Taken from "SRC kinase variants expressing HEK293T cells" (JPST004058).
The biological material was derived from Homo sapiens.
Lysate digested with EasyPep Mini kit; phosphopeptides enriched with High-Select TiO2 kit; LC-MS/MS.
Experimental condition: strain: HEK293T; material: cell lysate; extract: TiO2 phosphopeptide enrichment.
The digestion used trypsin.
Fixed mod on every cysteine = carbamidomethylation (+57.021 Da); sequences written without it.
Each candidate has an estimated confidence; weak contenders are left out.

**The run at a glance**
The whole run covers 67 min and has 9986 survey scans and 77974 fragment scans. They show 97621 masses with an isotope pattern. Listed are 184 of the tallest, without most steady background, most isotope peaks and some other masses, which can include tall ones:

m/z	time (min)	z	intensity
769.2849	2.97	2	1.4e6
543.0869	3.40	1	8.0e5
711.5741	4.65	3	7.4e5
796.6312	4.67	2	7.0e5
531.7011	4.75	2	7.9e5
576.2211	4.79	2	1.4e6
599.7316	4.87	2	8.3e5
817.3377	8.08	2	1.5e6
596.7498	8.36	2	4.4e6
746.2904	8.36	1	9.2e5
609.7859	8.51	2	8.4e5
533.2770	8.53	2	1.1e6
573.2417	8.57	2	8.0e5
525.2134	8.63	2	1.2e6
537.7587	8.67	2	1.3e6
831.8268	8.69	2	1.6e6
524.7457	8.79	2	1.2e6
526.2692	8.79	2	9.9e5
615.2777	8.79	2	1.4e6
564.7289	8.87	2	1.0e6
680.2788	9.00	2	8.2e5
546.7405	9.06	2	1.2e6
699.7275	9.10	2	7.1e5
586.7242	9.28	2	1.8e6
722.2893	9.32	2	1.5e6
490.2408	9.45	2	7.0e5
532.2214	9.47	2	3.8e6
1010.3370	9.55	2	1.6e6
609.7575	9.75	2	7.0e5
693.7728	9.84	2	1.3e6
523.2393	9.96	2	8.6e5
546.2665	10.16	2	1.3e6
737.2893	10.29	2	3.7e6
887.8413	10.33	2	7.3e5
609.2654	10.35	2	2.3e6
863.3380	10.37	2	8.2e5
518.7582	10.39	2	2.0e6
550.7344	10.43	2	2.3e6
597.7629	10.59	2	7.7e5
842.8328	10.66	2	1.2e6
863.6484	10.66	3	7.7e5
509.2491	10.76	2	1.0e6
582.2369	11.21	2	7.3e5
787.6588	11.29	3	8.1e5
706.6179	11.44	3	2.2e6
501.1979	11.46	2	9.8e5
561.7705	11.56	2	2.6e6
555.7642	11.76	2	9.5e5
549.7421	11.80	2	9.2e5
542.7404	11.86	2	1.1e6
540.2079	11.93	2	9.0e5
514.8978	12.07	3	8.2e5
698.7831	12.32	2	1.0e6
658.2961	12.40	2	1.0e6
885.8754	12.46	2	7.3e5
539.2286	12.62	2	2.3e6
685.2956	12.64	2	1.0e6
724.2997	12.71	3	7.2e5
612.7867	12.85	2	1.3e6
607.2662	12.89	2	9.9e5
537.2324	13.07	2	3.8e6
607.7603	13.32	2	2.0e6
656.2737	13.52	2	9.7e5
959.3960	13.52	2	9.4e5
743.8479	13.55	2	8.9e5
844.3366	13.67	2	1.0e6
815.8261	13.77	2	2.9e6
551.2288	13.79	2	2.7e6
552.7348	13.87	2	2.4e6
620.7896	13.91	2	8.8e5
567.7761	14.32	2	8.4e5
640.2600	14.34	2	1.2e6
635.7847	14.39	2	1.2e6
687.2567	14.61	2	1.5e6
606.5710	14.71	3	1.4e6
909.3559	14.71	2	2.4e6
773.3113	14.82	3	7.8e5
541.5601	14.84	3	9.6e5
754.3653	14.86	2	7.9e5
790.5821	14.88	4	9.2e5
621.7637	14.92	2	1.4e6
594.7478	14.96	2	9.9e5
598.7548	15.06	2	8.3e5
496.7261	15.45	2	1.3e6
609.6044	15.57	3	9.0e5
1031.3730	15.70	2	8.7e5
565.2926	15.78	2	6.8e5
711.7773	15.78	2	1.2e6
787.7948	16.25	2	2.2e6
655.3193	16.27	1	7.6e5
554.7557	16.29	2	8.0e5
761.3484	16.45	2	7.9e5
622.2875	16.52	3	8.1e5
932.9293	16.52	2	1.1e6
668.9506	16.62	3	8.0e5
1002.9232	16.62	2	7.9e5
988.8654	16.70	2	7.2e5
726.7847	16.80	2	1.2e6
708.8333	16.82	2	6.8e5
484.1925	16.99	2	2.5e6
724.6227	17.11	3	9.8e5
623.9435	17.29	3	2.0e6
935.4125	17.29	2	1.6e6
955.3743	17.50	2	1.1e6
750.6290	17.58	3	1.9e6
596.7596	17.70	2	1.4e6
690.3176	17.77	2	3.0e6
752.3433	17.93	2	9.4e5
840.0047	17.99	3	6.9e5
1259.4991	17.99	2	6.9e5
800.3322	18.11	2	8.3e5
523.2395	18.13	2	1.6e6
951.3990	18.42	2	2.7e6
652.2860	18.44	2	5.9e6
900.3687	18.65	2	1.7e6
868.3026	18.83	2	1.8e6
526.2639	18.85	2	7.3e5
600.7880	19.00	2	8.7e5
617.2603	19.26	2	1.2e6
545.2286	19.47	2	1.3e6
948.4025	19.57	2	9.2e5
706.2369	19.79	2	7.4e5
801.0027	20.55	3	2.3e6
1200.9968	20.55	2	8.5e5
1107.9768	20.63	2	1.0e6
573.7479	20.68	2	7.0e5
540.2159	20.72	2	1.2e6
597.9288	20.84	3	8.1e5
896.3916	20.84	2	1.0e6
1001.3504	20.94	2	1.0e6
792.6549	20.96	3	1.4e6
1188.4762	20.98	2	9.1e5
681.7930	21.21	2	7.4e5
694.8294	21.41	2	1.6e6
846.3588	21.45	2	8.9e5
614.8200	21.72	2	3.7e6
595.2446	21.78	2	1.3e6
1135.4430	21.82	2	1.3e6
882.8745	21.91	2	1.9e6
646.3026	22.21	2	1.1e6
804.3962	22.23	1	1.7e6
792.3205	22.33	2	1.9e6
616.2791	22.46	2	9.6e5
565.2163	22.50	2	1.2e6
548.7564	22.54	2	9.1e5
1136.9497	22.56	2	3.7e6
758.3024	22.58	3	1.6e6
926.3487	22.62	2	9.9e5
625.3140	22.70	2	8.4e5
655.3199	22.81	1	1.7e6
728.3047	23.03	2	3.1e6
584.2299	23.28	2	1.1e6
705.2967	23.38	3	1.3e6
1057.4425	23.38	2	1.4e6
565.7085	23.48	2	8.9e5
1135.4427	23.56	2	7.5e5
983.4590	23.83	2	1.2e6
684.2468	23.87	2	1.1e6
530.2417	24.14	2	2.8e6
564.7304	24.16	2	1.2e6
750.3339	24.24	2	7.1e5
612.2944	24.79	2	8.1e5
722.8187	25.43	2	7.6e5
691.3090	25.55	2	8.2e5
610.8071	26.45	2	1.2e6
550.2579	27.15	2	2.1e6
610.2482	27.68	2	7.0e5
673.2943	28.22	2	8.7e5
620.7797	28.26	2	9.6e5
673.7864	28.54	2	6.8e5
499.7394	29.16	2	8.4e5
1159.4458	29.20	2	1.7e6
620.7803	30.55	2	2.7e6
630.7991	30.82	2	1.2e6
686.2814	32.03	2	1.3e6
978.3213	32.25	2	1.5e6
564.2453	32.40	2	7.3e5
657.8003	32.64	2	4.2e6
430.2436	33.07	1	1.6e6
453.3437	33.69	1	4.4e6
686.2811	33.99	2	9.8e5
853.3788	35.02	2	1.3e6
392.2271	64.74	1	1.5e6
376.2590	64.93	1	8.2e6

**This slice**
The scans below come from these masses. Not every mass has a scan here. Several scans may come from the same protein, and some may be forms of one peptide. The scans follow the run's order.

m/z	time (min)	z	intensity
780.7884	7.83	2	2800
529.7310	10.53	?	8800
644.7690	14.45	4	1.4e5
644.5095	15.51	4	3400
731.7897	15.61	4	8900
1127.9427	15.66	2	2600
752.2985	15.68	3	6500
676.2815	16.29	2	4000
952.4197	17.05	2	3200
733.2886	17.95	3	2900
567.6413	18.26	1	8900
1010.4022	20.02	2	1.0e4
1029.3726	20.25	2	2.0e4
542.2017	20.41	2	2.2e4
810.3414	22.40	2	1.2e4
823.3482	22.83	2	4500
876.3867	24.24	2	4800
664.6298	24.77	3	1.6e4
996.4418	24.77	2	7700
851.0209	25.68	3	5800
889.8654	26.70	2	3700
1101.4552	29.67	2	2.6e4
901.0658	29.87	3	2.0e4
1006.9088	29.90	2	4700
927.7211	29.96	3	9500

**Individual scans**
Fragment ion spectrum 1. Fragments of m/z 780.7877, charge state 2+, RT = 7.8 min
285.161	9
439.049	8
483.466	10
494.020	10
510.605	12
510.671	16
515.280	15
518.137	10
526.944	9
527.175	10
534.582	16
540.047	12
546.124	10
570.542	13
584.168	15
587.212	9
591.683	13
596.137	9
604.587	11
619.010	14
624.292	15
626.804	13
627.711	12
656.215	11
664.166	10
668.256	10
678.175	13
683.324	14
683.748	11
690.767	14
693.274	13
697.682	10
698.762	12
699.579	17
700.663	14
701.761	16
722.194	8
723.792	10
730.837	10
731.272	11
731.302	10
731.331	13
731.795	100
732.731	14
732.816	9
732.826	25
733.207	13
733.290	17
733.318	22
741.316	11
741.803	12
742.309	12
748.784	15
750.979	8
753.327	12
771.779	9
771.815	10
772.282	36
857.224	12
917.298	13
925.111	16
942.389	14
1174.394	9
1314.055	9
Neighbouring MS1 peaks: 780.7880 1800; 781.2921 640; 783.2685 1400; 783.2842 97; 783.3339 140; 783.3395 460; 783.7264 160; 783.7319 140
Peptide call: S[+79.9663]RSES[+79.9663]ETSTM[+15.9949]AAK
Conf.: long shot, 15%
Not ruled out: S[+79.9663]RS[+79.9663]ESETSTM[+15.9949]AAK - long shot, 10%; S[+79.9663]RSESET[+79.9663]STM[+15.9949]AAK - long shot, 5%; SRS[+79.9663]ES[+79.9663]ETSTM[+15.9949]AAK - long shot, 5%
The site of the modification is ambiguous.
Fragment assignments (first sequence): 624.292: y6, 731.795: precursor-H3PO4 2+, 748.784: precursor-CH4SO 2+, 771.779: precursor-H2O 2+, 772.282: precursor-NH3 2+, 1174.394: b10-H3PO4

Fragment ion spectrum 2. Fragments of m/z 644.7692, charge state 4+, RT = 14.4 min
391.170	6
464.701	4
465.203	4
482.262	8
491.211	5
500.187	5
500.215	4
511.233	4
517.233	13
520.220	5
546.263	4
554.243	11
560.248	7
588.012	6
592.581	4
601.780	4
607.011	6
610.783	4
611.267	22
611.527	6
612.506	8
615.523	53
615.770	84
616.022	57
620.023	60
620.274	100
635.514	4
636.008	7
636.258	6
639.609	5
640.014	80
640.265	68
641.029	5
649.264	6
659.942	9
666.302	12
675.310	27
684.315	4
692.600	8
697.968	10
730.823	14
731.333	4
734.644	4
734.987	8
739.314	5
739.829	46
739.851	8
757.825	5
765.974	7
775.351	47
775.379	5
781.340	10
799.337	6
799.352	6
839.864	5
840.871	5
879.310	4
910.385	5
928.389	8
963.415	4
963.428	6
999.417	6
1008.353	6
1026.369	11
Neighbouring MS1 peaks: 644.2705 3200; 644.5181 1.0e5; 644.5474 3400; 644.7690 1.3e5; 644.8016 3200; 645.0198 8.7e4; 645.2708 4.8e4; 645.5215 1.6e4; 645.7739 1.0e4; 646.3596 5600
Peptide call: S[+79.9663]T[+79.9663]HALDLEAEEERTRLCDDR
Conf.: very likely, 90%
Fragment assignments: 517.233: y12 3+, 546.263: y8 2+, 560.248: y13 3+, 601.780: y9-H2O 2+, 610.783: y9 2+, 620.274: precursor-H3PO4 4+, 640.265: precursor-H2O 4+, 666.302: y10-H2O 2+, 675.310: y10 2+, 730.823: y11-H2O 2+, 739.829: y11 2+, 775.351: y12 2+, 839.864: y13 2+

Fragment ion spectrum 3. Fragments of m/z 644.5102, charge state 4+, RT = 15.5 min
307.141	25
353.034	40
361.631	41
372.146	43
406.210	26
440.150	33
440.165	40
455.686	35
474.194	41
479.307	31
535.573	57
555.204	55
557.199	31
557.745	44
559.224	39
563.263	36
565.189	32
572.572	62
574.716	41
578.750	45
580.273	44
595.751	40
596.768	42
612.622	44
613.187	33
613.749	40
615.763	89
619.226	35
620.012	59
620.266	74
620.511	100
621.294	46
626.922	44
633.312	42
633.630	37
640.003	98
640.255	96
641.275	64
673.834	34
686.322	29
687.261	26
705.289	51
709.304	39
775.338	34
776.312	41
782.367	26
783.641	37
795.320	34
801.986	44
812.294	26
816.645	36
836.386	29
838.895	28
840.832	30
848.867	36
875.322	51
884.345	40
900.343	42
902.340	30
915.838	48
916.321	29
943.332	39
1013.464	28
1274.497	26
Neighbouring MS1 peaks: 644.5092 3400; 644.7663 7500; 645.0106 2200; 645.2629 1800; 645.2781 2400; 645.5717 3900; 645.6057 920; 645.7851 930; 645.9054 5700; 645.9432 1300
Peptide call: RDSSS[+79.9663]HEETGASHTLY[+79.9663]GHGVCK
Conf.: long shot, 35%
Not ruled out: RDS[+79.9663]SSHEETGASHTLY[+79.9663]GHGVCK - long shot, 35%; RDSS[+79.9663]SHEETGASHTLY[+79.9663]GHGVCK - long shot, 20%
The site of the modification is ambiguous.
Fragment assignments (first sequence): 307.141: y2, 406.210: y3, 440.150: b7 2+, 455.686: b8-H3PO4 2+, 555.204: b9 2+, 557.745: y9 2+, 559.224: b15 3+, 613.187: b5, 613.749: b12-H3PO4 2+, 619.226: b11 2+, 620.012: precursor-H3PO4 4+, 620.266: precursor-H3PO4 4+ isotope, 620.511: precursor-H3PO4 4+ 2nd isotope, 640.003: precursor-H2O 4+, 640.255: precursor-NH3 4+, 775.338: y14-H2O 2+, 848.867: y15 2+, 900.343: y7

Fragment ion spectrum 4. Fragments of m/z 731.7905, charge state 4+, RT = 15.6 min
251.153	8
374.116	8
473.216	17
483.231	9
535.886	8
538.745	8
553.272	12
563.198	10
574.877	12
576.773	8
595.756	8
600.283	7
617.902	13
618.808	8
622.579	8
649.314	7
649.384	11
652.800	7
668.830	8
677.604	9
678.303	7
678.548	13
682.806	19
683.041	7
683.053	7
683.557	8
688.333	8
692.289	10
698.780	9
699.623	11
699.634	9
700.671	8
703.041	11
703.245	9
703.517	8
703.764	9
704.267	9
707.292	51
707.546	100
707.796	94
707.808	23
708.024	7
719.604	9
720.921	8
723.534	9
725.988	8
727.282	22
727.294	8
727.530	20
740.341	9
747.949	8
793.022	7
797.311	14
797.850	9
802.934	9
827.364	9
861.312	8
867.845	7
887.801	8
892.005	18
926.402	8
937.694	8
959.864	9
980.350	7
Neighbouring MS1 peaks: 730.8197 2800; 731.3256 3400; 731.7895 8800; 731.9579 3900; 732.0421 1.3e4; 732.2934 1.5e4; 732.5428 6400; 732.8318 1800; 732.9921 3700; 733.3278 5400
Peptide call: LHRIET[+79.9663]DEEES[+79.9663]CDNAHGDANQPAR
Conf.: very likely, 90%
Fragment assignments: 251.153: b2, 473.216: b7 2+, 483.231: y9 2+, 553.272: b9-H3PO4 2+, 649.384: b5, 703.517: y23 4+, 703.764: y23 4+ isotope, 707.292: precursor-H3PO4 4+, 707.546: precursor-H3PO4 4+ isotope, 707.796: precursor-H3PO4 4+ 2nd isotope, 727.282: precursor-H2O 4+, 727.530: precursor-NH3 4+, 861.312: y15 2+, 887.801: b13 2+, 892.005: y22 3+, 937.694: y23 3+, 980.350: b15 2+

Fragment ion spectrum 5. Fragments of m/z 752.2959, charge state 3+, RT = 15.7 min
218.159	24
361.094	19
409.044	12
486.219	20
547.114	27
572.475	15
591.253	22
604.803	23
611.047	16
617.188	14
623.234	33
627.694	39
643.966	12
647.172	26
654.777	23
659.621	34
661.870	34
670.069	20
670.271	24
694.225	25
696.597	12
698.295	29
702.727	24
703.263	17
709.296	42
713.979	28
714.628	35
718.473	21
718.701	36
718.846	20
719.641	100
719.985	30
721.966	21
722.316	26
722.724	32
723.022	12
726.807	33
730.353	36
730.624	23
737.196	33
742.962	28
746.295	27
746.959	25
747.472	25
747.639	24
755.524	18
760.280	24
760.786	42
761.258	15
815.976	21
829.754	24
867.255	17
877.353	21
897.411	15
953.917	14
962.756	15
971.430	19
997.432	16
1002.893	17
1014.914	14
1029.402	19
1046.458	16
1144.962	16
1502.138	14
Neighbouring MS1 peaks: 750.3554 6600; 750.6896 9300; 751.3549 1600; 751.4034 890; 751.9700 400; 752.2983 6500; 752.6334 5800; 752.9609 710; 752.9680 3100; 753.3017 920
Peptide call: YSDEQLNS[+79.9663]GRQS[+79.9663]PSQNER
Conf.: very likely, 85%
Fragment assignments: 591.253: y9 2+, 623.234: b5, 703.263: y11 2+, 719.641: precursor-H3PO4 3+, 730.353: y6, 746.295: precursor-H2O 3+, 760.280: y12 2+, 760.786: y12 2+ isotope, 953.917: y16-H3PO4 2+, 997.432: y17-H3PO4 2+, 1002.893: y16 2+

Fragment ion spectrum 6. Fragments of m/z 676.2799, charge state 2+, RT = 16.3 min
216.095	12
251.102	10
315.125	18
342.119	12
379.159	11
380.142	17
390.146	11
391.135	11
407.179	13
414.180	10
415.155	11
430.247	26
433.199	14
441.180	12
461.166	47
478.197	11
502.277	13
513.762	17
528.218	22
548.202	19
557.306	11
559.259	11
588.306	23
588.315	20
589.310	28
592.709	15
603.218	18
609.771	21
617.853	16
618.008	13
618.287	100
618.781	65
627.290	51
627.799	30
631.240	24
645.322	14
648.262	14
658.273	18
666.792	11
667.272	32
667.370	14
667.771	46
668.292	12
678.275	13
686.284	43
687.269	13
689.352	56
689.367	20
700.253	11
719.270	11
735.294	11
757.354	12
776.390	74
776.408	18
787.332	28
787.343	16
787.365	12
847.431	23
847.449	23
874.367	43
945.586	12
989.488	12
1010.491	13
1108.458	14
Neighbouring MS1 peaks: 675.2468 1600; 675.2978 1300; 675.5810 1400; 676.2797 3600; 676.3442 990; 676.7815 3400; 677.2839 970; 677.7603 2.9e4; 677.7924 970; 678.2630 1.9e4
Peptide call: QDYASTSASVS[+79.9663]R
Conf.: likely, 70%
Not ruled out: QDYASTSAS[+79.9663]VSR - long shot, 25%
The site of the modification is ambiguous.
Fragment assignments (first sequence): 216.095: a2, 342.119: y2, 379.159: a3, 430.247: y4-H3PO4, 441.180: y3, 461.166: b4-NH3, 478.197: b4, 528.218: y4, 548.202: b5-NH3, 588.306: y6-H3PO4, 627.290: precursor-H3PO4 2+, 648.262: b6-H2O, 667.272: precursor-H2O 2+, 667.771: precursor-NH3 2+, 686.284: y6, 689.352: y7-H3PO4, 735.294: b7-H2O, 776.390: y8-H3PO4, 787.332: y7, 847.431: y9-H3PO4, 874.367: y8, 1010.491: y10-H3PO4, 1108.458: y10

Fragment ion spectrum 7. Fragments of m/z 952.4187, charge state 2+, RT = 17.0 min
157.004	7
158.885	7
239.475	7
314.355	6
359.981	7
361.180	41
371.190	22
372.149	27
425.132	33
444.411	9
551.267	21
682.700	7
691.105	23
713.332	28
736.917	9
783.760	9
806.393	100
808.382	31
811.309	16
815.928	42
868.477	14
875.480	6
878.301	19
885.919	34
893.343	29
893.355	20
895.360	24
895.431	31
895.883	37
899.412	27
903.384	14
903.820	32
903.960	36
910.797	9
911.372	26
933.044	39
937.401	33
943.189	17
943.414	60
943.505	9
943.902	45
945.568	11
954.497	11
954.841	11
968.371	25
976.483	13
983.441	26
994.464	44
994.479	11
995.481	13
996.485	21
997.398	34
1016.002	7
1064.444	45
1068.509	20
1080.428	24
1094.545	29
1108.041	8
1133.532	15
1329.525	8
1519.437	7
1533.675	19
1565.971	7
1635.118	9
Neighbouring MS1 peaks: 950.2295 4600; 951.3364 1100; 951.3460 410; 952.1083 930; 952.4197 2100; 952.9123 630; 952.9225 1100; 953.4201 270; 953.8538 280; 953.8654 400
Peptide call: QNQTTS[+79.9663]AVSTPASSETSK
Conf.: toss-up, 50%
Not ruled out: QNQTT[+79.9663]SAVSTPASSETSK - long shot, 25%; QNQT[+79.9663]TSAVSTPASSETSK - long shot, 15%
The site of the modification is ambiguous.
Fragment assignments (first sequence): 551.267: y5, 713.332: b7-H3PO4, 806.393: y8, 811.309: b7, 893.343: b8-NH3, 899.412: b9-H3PO4, 943.414: precursor-H2O 2+, 943.902: precursor-NH3 2+, 994.464: y10, 997.398: b9, 1080.428: b10-H2O, 1533.675: y15

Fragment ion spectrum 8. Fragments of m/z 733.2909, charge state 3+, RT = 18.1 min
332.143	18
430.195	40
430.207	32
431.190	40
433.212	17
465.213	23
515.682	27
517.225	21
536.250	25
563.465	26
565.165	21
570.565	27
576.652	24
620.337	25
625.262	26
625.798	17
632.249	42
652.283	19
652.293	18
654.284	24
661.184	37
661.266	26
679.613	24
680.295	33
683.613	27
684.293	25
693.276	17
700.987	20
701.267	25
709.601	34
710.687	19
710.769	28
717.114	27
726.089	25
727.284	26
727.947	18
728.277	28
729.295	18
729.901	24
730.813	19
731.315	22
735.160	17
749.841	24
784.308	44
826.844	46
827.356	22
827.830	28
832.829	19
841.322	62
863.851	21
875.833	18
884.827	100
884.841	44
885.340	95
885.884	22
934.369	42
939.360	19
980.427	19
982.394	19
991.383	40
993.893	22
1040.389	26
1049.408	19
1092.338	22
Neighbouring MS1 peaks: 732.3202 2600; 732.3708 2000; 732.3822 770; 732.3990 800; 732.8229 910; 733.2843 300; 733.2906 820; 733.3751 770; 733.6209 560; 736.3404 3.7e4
Peptide call: TDNVSDFSESSDS[+79.9663]ENSNKR
Conf.: long shot, 25%
Not ruled out: TDNVSDFSESSDSENS[+79.9663]NKR - long shot, 25%; TDNVSDFSES[+79.9663]SDSENSNKR - long shot, 15%; TDNVSDFSESS[+79.9663]DSENSNKR - long shot, 15%
The site of the modification is ambiguous.
Fragment assignments (first sequence): 430.195: b4, 517.225: b5, 632.249: b6, 661.266: y17 3+, 701.267: y12-H2O 2+, 727.284: precursor-H2O 3+, 841.322: y14 2+, 875.833: y15-H2O 2+, 884.841: y15 2+, 934.369: y16 2+, 982.394: y17-H2O 2+, 991.383: y17 2+, 1040.389: y18-NH3 2+

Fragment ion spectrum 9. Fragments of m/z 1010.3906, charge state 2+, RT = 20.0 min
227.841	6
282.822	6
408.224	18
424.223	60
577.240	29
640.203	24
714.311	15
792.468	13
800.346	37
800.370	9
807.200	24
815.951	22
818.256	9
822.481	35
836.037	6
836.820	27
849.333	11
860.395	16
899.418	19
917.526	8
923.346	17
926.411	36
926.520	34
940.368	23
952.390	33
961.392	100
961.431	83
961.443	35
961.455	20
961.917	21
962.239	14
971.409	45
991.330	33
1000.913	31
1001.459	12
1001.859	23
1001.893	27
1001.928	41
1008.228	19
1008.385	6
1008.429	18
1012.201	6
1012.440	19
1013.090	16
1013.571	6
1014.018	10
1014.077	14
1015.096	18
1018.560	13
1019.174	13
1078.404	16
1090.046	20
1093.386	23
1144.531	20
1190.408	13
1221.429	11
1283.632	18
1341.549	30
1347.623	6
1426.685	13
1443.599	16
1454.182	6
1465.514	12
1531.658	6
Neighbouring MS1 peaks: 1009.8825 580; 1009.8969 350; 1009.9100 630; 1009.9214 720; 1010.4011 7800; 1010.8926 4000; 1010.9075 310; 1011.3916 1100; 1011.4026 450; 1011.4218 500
Peptide call: RS[+79.9663]SNDS[+79.9663]LNSVSSSDGYGK
Conf.: long shot, 35%
Not ruled out: RSS[+79.9663]NDS[+79.9663]LNSVSSSDGYGK - long shot, 30%; RS[+79.9663]SNDSLNS[+79.9663]VSSSDGYGK - long shot, 5%; RSS[+79.9663]NDSLNS[+79.9663]VSSSDGYGK - long shot, 5%
The site of the modification is ambiguous.
Fragment assignments (first sequence): 424.223: y4, 640.203: b5, 800.346: y8, 807.200: b6, 899.418: y9, 923.346: y17-H2O 2+, 961.392: precursor-H3PO4 2+, 1001.859: precursor-NH3 2+

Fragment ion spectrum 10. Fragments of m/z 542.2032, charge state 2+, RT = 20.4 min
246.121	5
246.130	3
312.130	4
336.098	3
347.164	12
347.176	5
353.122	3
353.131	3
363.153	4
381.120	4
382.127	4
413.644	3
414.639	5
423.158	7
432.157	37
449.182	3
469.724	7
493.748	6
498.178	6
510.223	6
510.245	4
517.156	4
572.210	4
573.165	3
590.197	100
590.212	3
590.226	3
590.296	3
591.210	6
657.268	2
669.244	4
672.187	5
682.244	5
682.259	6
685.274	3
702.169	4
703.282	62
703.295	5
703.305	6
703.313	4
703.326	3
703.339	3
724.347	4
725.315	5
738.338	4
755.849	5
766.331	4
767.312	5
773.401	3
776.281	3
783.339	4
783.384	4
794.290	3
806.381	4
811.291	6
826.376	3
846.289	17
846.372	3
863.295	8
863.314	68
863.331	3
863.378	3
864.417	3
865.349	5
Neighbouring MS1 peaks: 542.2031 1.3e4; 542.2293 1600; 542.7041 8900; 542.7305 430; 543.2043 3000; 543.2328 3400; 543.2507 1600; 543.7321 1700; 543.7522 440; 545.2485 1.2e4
Peptide call: GYCIY[+79.9663]GDR
Conf.: near certain, 99%
Fragment assignments: 347.164: y3, 353.131: a3, 381.120: b3, 423.158: y6-H2O 2+, 432.157: y6 2+, 573.165: y4-NH3, 590.197: y4, 685.274: y5-H2O, 703.282: y5, 846.289: y6-NH3, 863.314: y6

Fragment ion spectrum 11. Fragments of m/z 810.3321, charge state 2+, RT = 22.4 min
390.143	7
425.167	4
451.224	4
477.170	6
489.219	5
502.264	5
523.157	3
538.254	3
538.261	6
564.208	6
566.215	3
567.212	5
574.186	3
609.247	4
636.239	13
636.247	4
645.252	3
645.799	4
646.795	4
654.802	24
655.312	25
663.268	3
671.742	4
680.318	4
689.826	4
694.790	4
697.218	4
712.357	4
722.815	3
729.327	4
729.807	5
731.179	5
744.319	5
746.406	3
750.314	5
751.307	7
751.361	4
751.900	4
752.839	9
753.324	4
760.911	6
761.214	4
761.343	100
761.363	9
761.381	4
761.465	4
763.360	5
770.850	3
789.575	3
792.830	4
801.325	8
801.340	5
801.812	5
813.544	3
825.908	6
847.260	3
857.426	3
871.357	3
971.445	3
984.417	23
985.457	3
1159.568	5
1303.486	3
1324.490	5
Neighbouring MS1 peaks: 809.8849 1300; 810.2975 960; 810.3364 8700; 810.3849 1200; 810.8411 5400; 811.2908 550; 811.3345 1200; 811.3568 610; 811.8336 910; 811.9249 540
Peptide call: SGS[+79.9663]PNLPHSVSSY[+79.9663]K
Conf.: likely, 75%
Not ruled out: S[+79.9663]GSPNLPHSVSSY[+79.9663]K - long shot, 25%
The site of the modification is ambiguous.
Fragment assignments (first sequence): 390.143: y2, 477.170: y3, 523.157: b5, 538.261: b6-H3PO4, 564.208: y4, 636.239: b6, 645.252: y5-H2O, 645.799: y11-H2O 2+, 654.802: y11 2+, 663.268: y5, 750.314: y6, 761.343: precursor-H3PO4 2+, 801.325: precursor-H2O 2+, 801.812: precursor-NH3 2+, 984.417: y8

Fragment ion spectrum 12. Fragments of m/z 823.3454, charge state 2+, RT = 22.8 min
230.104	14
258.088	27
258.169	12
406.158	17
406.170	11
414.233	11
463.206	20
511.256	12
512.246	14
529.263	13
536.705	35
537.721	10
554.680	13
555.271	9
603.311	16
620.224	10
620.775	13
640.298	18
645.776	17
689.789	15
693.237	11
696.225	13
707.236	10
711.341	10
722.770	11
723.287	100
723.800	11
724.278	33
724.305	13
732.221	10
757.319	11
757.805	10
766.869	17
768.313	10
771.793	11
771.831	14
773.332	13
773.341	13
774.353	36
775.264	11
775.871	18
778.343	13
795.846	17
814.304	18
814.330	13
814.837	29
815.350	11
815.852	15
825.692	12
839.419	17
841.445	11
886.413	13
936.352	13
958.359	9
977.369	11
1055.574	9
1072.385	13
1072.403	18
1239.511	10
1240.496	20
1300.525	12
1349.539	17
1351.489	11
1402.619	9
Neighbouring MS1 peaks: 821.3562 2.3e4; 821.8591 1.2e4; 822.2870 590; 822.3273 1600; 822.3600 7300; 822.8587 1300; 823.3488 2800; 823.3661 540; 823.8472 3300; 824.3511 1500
Peptide call: ISPFEHQTY[+79.9663]CQR
Conf.: likely, 75%
Not ruled out: ISPFEHQT[+79.9663]YCQR - long shot, 10%
The site of the modification is ambiguous.
Fragment assignments (first sequence): 463.206: y3, 536.705: y7 2+, 711.341: b6, 723.287: y10 2+, 757.805: y11-H2O 2+, 774.353: precursor-H3PO4 2+, 814.330: precursor-H2O 2+, 814.837: precursor-NH3 2+, 1072.403: y7

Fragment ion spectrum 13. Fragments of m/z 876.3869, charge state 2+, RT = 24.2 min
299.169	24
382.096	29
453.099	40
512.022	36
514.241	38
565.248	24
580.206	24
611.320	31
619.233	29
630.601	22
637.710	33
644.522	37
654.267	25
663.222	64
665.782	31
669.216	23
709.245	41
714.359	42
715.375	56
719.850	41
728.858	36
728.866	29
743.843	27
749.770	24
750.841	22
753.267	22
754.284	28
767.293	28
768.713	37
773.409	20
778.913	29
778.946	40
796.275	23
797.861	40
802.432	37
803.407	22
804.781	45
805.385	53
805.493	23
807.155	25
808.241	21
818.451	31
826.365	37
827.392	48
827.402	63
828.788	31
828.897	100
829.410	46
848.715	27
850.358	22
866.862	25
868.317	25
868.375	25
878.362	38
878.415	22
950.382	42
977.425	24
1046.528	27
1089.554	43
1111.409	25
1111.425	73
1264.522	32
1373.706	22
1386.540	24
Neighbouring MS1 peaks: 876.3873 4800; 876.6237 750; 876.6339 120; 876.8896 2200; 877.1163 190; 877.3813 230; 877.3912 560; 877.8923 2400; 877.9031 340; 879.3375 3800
Peptide call: KTS[+79.9663]S[+79.9663]VSSISQVSPER
Conf.: toss-up, 55%
Not ruled out: KT[+79.9663]SS[+79.9663]VSSISQVSPER - long shot, 20%; KT[+79.9663]S[+79.9663]SVSSISQVSPER - long shot, 10%
The site of the modification is ambiguous.
Fragment assignments (first sequence): 299.169: b3-H3PO4, 565.248: b5-H3PO4, 663.222: b5, 715.375: y6, 827.392: precursor-H3PO4 2+, 950.382: b8, 1089.554: y10, 1264.522: b11

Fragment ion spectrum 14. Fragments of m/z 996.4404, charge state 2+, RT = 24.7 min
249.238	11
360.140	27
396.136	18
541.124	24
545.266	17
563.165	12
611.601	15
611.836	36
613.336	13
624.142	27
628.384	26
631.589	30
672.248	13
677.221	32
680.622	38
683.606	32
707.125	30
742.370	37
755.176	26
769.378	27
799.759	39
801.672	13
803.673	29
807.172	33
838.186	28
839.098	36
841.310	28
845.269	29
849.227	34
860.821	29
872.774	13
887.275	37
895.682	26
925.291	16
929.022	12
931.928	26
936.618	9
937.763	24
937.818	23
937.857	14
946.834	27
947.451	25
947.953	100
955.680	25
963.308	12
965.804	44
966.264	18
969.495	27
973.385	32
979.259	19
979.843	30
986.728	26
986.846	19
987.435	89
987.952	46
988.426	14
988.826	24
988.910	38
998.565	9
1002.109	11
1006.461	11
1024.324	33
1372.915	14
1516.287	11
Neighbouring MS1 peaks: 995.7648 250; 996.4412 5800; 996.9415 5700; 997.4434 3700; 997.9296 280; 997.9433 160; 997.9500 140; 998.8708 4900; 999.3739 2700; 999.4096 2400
Peptide call: ETEGADS[+79.9663]PRPEDSGIVPR
Conf.: very likely, 90%
Fragment assignments: 360.140: b3, 611.836: y11 2+, 628.384: y6, 672.248: b7-H3PO4, 931.928: y17 2+, 947.451: precursor-H3PO4 2+, 969.495: y9, 987.435: precursor-H2O 2+, 987.952: precursor-NH3 2+

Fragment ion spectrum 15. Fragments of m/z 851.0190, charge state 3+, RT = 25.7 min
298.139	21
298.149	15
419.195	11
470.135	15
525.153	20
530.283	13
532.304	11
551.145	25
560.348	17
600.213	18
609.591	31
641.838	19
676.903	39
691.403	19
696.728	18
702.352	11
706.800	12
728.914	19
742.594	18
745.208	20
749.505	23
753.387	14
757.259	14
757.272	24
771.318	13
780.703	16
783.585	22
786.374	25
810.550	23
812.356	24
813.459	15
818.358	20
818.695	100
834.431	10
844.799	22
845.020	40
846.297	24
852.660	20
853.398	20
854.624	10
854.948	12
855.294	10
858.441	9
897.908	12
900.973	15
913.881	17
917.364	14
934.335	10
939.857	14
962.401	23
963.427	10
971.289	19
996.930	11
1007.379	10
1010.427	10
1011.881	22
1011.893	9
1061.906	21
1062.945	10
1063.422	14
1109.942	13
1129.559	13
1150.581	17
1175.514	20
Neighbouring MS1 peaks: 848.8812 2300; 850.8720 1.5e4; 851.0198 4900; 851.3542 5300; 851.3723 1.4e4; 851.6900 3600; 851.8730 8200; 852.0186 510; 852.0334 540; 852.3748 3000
Peptide call: DSLITPHVSRS[+79.9663]ST[+79.9663]PRES[+79.9663]PCGK
Conf.: long shot, 20%
Not ruled out: DSLITPHVS[+79.9663]RSST[+79.9663]PRES[+79.9663]PCGK - long shot, 15%; DSLITPHVSRSS[+79.9663]T[+79.9663]PRES[+79.9663]PCGK - long shot, 10%; DSLITPHVS[+79.9663]RS[+79.9663]STPRES[+79.9663]PCGK - long shot, 10%
The site of the modification is ambiguous.
Fragment assignments (first sequence): 298.139: b3-H2O, 530.283: b5, 757.259: y6, 771.318: b13 2+, 818.358: precursor-H3PO4 3+, 844.799: y13 2+, 845.020: precursor-H2O 3+, 897.908: b15 2+, 913.881: y15-H3PO4 2+, 962.401: y16-H3PO4 2+, 996.930: b17-H3PO4 2+, 1010.427: y8, 1061.906: y17 2+, 1109.942: y18-NH3 2+

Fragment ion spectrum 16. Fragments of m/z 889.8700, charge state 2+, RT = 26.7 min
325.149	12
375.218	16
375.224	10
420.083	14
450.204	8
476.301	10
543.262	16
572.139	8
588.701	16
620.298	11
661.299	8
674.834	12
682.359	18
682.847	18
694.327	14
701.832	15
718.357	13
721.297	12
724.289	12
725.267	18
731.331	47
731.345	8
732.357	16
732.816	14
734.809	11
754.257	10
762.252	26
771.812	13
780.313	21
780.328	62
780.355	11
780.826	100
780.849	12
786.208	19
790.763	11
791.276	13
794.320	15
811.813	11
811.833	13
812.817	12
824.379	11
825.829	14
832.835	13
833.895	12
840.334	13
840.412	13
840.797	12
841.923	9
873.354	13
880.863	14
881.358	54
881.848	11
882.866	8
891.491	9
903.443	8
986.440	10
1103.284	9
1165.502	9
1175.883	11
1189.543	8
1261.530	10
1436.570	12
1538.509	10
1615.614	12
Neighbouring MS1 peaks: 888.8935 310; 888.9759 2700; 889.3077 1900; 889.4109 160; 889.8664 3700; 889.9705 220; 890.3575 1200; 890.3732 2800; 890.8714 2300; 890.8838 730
Peptide call: VGMGSSY[+79.9663]NGQDEVDIK
Conf.: likely, 65%
Not ruled out: VGMGSS[+79.9663]YNGQDEVDIK - long shot, 15%; VGMGS[+79.9663]SYNGQDEVDIK - long shot, 5%
The site of the modification is ambiguous.
Fragment assignments (first sequence): 375.224: y3, 718.357: y6, 762.252: b7, 811.833: y14 2+, 840.334: y15 2+, 880.863: precursor-H2O 2+, 881.358: precursor-NH3 2+, 903.443: y8, 1615.614: b15-NH3

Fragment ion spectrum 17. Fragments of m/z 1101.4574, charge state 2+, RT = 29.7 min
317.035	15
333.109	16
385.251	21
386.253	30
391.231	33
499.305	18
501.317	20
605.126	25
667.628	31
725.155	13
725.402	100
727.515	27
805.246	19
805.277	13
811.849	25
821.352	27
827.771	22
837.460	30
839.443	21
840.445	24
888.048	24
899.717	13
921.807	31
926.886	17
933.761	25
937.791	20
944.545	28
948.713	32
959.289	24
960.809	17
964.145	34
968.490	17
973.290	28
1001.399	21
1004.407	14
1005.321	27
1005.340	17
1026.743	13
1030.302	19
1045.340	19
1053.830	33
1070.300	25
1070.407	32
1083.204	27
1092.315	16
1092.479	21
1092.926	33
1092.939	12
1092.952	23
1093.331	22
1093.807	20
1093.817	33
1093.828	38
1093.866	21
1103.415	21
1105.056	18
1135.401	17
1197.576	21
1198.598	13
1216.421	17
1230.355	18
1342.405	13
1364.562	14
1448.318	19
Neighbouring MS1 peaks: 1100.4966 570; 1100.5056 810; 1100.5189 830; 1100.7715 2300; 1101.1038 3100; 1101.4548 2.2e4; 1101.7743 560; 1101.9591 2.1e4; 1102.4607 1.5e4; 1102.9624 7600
Peptide call: VTDDMY[+79.9663]AEQTENPENPLR
Conf.: very likely, 90%
Fragment assignments: 385.251: y3, 499.305: y4, 725.402: y6, 805.246: b6, 811.849: y13-H2O 2+, 839.443: y7, 968.490: y8, 1001.399: y16 2+, 1005.321: b8, 1092.939: precursor-NH3 2+, 1197.576: y10, 1216.421: b10-H2O

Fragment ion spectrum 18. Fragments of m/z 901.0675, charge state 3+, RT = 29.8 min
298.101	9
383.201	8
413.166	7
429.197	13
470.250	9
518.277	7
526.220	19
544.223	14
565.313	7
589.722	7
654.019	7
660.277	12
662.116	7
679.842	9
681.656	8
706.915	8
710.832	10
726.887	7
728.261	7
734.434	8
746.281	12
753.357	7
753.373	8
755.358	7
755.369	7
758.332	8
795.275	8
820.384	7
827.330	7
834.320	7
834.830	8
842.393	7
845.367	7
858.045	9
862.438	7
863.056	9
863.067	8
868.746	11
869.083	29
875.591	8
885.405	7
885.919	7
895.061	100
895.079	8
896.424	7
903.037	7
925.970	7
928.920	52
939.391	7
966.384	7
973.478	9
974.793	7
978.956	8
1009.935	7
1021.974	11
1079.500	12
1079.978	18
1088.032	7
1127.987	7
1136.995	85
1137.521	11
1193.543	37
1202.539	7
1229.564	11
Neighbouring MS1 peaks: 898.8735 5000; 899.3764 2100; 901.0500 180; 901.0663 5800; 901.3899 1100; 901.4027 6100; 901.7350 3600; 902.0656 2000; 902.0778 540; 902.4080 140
Peptide call: EDALDDSVSSSSVHAS[+79.9663]PLASS[+79.9663]PVRK
Conf.: toss-up, 45%
Not ruled out: EDALDDSVSSSSVHAS[+79.9663]PLAS[+79.9663]SPVRK - long shot, 15%; EDALDDSVSSSSVHASPLAS[+79.9663]S[+79.9663]PVRK - long shot, 5%; EDALDDSVSSSS[+79.9663]VHASPLASS[+79.9663]PVRK - long shot, 5%
The site of the modification is ambiguous.
Fragment assignments (first sequence): 298.101: b3-H2O, 429.197: b4, 526.220: b5-H2O, 544.223: b5, 728.261: b7-H2O, 746.281: b7, 753.373: y6, 827.330: b8-H2O, 834.320: b16 2+, 845.367: b8, 858.045: y24 3+, 885.405: y16 2+, 895.061: precursor-H2O 3+, 928.920: y17 2+, 939.391: b18 2+, 1021.974: y19 2+, 1079.500: y20 2+, 1127.987: y21-H2O 2+, 1136.995: y21 2+, 1193.543: y22 2+

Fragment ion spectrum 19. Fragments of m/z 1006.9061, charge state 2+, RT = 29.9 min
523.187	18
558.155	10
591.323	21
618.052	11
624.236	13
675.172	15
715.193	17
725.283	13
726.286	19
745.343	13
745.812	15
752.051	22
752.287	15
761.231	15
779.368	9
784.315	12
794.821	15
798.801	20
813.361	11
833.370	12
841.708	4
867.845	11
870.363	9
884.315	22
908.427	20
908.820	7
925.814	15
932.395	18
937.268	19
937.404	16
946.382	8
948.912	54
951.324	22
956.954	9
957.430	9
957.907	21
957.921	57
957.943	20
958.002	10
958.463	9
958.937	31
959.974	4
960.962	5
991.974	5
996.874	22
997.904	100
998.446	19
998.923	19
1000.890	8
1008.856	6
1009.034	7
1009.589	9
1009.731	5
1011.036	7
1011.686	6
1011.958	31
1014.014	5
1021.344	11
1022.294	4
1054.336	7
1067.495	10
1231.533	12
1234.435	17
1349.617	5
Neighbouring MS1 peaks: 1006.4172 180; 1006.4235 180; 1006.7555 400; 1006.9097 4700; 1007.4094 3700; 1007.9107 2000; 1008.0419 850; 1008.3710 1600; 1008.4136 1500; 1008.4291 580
Peptide call: EFMDTTGERS[+79.9663]PS[+79.9663]PLTGK
Conf.: likely, 65%
Not ruled out: EFMDTTGERS[+79.9663]PSPLT[+79.9663]GK - long shot, 15%
The site of the modification is ambiguous.
Fragment assignments (first sequence): 523.187: b4, 624.236: b5, 725.283: b6, 745.812: y13 2+, 779.368: y7, 794.821: y14-NH3 2+, 946.382: y8, 957.921: precursor-H3PO4 2+, 997.904: precursor-H2O 2+, 1231.533: y10, 1234.435: b10

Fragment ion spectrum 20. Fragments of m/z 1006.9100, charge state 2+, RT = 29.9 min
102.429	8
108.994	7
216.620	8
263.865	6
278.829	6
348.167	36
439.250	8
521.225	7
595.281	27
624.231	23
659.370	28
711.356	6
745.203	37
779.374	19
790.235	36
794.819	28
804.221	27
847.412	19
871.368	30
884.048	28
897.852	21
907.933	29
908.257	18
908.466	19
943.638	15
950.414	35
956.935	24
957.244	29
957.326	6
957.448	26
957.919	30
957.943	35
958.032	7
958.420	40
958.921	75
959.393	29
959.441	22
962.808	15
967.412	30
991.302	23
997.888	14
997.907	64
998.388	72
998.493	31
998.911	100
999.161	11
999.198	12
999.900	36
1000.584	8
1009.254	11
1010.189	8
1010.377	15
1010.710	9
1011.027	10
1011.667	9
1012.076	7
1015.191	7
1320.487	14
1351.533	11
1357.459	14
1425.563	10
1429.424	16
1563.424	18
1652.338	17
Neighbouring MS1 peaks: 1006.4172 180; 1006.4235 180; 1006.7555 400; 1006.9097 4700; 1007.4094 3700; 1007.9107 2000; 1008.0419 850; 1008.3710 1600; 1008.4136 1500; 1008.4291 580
Peptide call: EFMDTTGERS[+79.9663]PSPLT[+79.9663]GK
Conf.: toss-up, 50%
Fragment assignments: 595.281: y5, 624.231: b5, 779.374: y7, 794.819: y14-NH3 2+, 957.919: precursor-H3PO4 2+, 958.420: precursor-H3PO4 2+ isotope, 958.921: precursor-H3PO4 2+ 2nd isotope, 997.907: precursor-H2O 2+, 998.388: precursor-NH3 2+

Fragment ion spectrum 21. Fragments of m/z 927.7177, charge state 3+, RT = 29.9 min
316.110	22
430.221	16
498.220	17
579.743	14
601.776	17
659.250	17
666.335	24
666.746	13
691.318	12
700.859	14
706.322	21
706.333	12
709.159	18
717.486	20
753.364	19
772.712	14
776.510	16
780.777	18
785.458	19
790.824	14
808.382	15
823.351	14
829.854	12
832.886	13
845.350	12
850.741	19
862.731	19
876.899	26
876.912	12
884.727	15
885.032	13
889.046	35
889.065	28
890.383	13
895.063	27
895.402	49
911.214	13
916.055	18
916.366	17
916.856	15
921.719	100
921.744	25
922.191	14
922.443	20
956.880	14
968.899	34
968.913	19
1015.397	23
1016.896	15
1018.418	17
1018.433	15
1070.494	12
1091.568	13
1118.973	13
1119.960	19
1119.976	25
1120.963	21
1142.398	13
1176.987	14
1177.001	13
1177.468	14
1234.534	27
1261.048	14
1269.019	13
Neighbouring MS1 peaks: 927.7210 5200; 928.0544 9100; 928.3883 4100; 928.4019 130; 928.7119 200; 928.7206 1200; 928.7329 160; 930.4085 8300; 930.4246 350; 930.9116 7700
Peptide call: EDALDDSVSSSS[+79.9663]VHAS[+79.9663]PLASS[+79.9663]PVRK
Conf.: long shot, 15%
Not ruled out: EDALDDSVSSSSVHAS[+79.9663]PLAS[+79.9663]S[+79.9663]PVRK - long shot, 10%; EDALDDSVSSS[+79.9663]SVHAS[+79.9663]PLASS[+79.9663]PVRK - long shot, 10%
The site of the modification is ambiguous.
Fragment assignments (first sequence): 316.110: b3, 659.250: b6, 666.335: y5, 753.364: y6, 829.854: y14-NH3 2+, 832.886: y15-H3PO4 2+, 845.350: b8, 895.063: precursor-H3PO4 3+, 895.402: precursor-H3PO4 3+ isotope, 916.366: y16-H2O 2+, 916.856: y16-NH3 2+, 921.719: precursor-H2O 3+, 968.899: y17 2+, 1018.433: y18 2+, 1070.494: y20-H3PO4 2+, 1176.987: y21 2+, 1269.019: y23 2+

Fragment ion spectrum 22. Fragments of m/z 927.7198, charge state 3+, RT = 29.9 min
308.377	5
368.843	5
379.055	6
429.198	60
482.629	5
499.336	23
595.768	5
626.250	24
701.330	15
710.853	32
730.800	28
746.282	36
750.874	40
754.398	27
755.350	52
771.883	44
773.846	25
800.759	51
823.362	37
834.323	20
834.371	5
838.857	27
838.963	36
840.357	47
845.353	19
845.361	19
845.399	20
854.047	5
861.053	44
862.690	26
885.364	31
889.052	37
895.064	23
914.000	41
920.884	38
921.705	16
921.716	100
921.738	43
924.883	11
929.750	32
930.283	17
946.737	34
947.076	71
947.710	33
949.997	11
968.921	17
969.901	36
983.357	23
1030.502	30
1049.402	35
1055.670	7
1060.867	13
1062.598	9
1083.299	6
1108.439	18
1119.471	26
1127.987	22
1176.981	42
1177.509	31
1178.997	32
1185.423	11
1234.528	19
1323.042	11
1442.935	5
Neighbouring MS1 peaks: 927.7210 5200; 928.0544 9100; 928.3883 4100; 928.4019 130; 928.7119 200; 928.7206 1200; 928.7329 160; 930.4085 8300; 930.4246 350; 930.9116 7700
Peptide call: unknown

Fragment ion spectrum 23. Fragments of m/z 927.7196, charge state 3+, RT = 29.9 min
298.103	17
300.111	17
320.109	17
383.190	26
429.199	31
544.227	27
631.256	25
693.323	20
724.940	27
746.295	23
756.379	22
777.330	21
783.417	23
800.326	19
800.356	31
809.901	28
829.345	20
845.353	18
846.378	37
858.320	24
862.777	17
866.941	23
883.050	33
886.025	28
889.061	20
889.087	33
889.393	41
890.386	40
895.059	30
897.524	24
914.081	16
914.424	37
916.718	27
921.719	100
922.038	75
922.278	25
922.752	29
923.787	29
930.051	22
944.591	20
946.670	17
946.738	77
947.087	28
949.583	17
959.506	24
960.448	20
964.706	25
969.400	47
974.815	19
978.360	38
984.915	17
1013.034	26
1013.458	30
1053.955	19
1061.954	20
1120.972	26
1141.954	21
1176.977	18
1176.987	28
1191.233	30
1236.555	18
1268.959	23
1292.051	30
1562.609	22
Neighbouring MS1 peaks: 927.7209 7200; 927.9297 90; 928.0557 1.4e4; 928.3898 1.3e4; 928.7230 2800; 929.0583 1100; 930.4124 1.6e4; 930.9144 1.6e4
Peptide call: no confident match

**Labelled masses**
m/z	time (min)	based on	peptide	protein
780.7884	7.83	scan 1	S[+79.9663]RSES[+79.9663]ETSTM[+15.9949]AAK (only a guess)	ARK2N, if the peptide is right
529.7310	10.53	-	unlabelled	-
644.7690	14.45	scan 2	S[+79.9663]T[+79.9663]HALDLEAEEERTRLCDDR	BAHCC1
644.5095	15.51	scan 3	RDSSS[+79.9663]HEETGASHTLY[+79.9663]GHGVCK (site uncertain)	FOXP2
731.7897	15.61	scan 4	LHRIET[+79.9663]DEEES[+79.9663]CDNAHGDANQPAR	RSF1
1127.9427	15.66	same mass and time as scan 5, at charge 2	YSDEQLNS[+79.9663]GRQS[+79.9663]PSQNER	APC
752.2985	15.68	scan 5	YSDEQLNS[+79.9663]GRQS[+79.9663]PSQNER	APC
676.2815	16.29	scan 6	QDYASTSASVS[+79.9663]R (site uncertain)	SLAIN1
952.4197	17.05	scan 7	QNQTTS[+79.9663]AVSTPASSETSK (site uncertain)	RANBP2
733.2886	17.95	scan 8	TDNVSDFSESSDS[+79.9663]ENSNKR (only a guess)	JMJD1C, if the peptide is right
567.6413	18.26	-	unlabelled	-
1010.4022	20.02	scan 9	RS[+79.9663]SNDS[+79.9663]LNSVSSSDGYGK (only a guess)	APC, if the peptide is right
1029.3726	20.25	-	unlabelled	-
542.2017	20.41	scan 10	GYCIY[+79.9663]GDR	MKRN1
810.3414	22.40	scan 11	SGS[+79.9663]PNLPHSVSSY[+79.9663]K (site uncertain)	RBM20
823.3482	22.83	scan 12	ISPFEHQTY[+79.9663]CQR (site uncertain)	MAPK1 (or a close relative)
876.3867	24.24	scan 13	KTS[+79.9663]S[+79.9663]VSSISQVSPER (site uncertain)	PI4KA
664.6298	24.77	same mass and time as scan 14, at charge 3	ETEGADS[+79.9663]PRPEDSGIVPR	RBM20
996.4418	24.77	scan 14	ETEGADS[+79.9663]PRPEDSGIVPR	RBM20
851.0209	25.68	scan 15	DSLITPHVSRS[+79.9663]ST[+79.9663]PRES[+79.9663]PCGK (only a guess)	RANBP2 (or a close relative), if the peptide is right
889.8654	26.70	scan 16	VGMGSSY[+79.9663]NGQDEVDIK (site uncertain)	FTO
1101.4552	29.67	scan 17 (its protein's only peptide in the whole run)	VTDDMY[+79.9663]AEQTENPENPLR	QRICH1 (rests on one peptide)
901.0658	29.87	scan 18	EDALDDSVSSSSVHAS[+79.9663]PLASS[+79.9663]PVRK (only a guess)	RANBP2 (or a close relative), if the peptide is right
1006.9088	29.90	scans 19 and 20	EFMDTTGERS[+79.9663]PS[+79.9663]PLTGK (site uncertain)	SIPA1L2
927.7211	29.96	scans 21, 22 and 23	EDALDDSVSSSS[+79.9663]VHAS[+79.9663]PLASS[+79.9663]PVRK (only a guess)	RANBP2 (or a close relative), if the peptide is right

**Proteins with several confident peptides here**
- Scans 11 and 14: 2 peptides of RNA-binding protein 20 (RBM20, Q5T481). These scans cover residues 740-753 and 1204-1221 of its 1227 residues.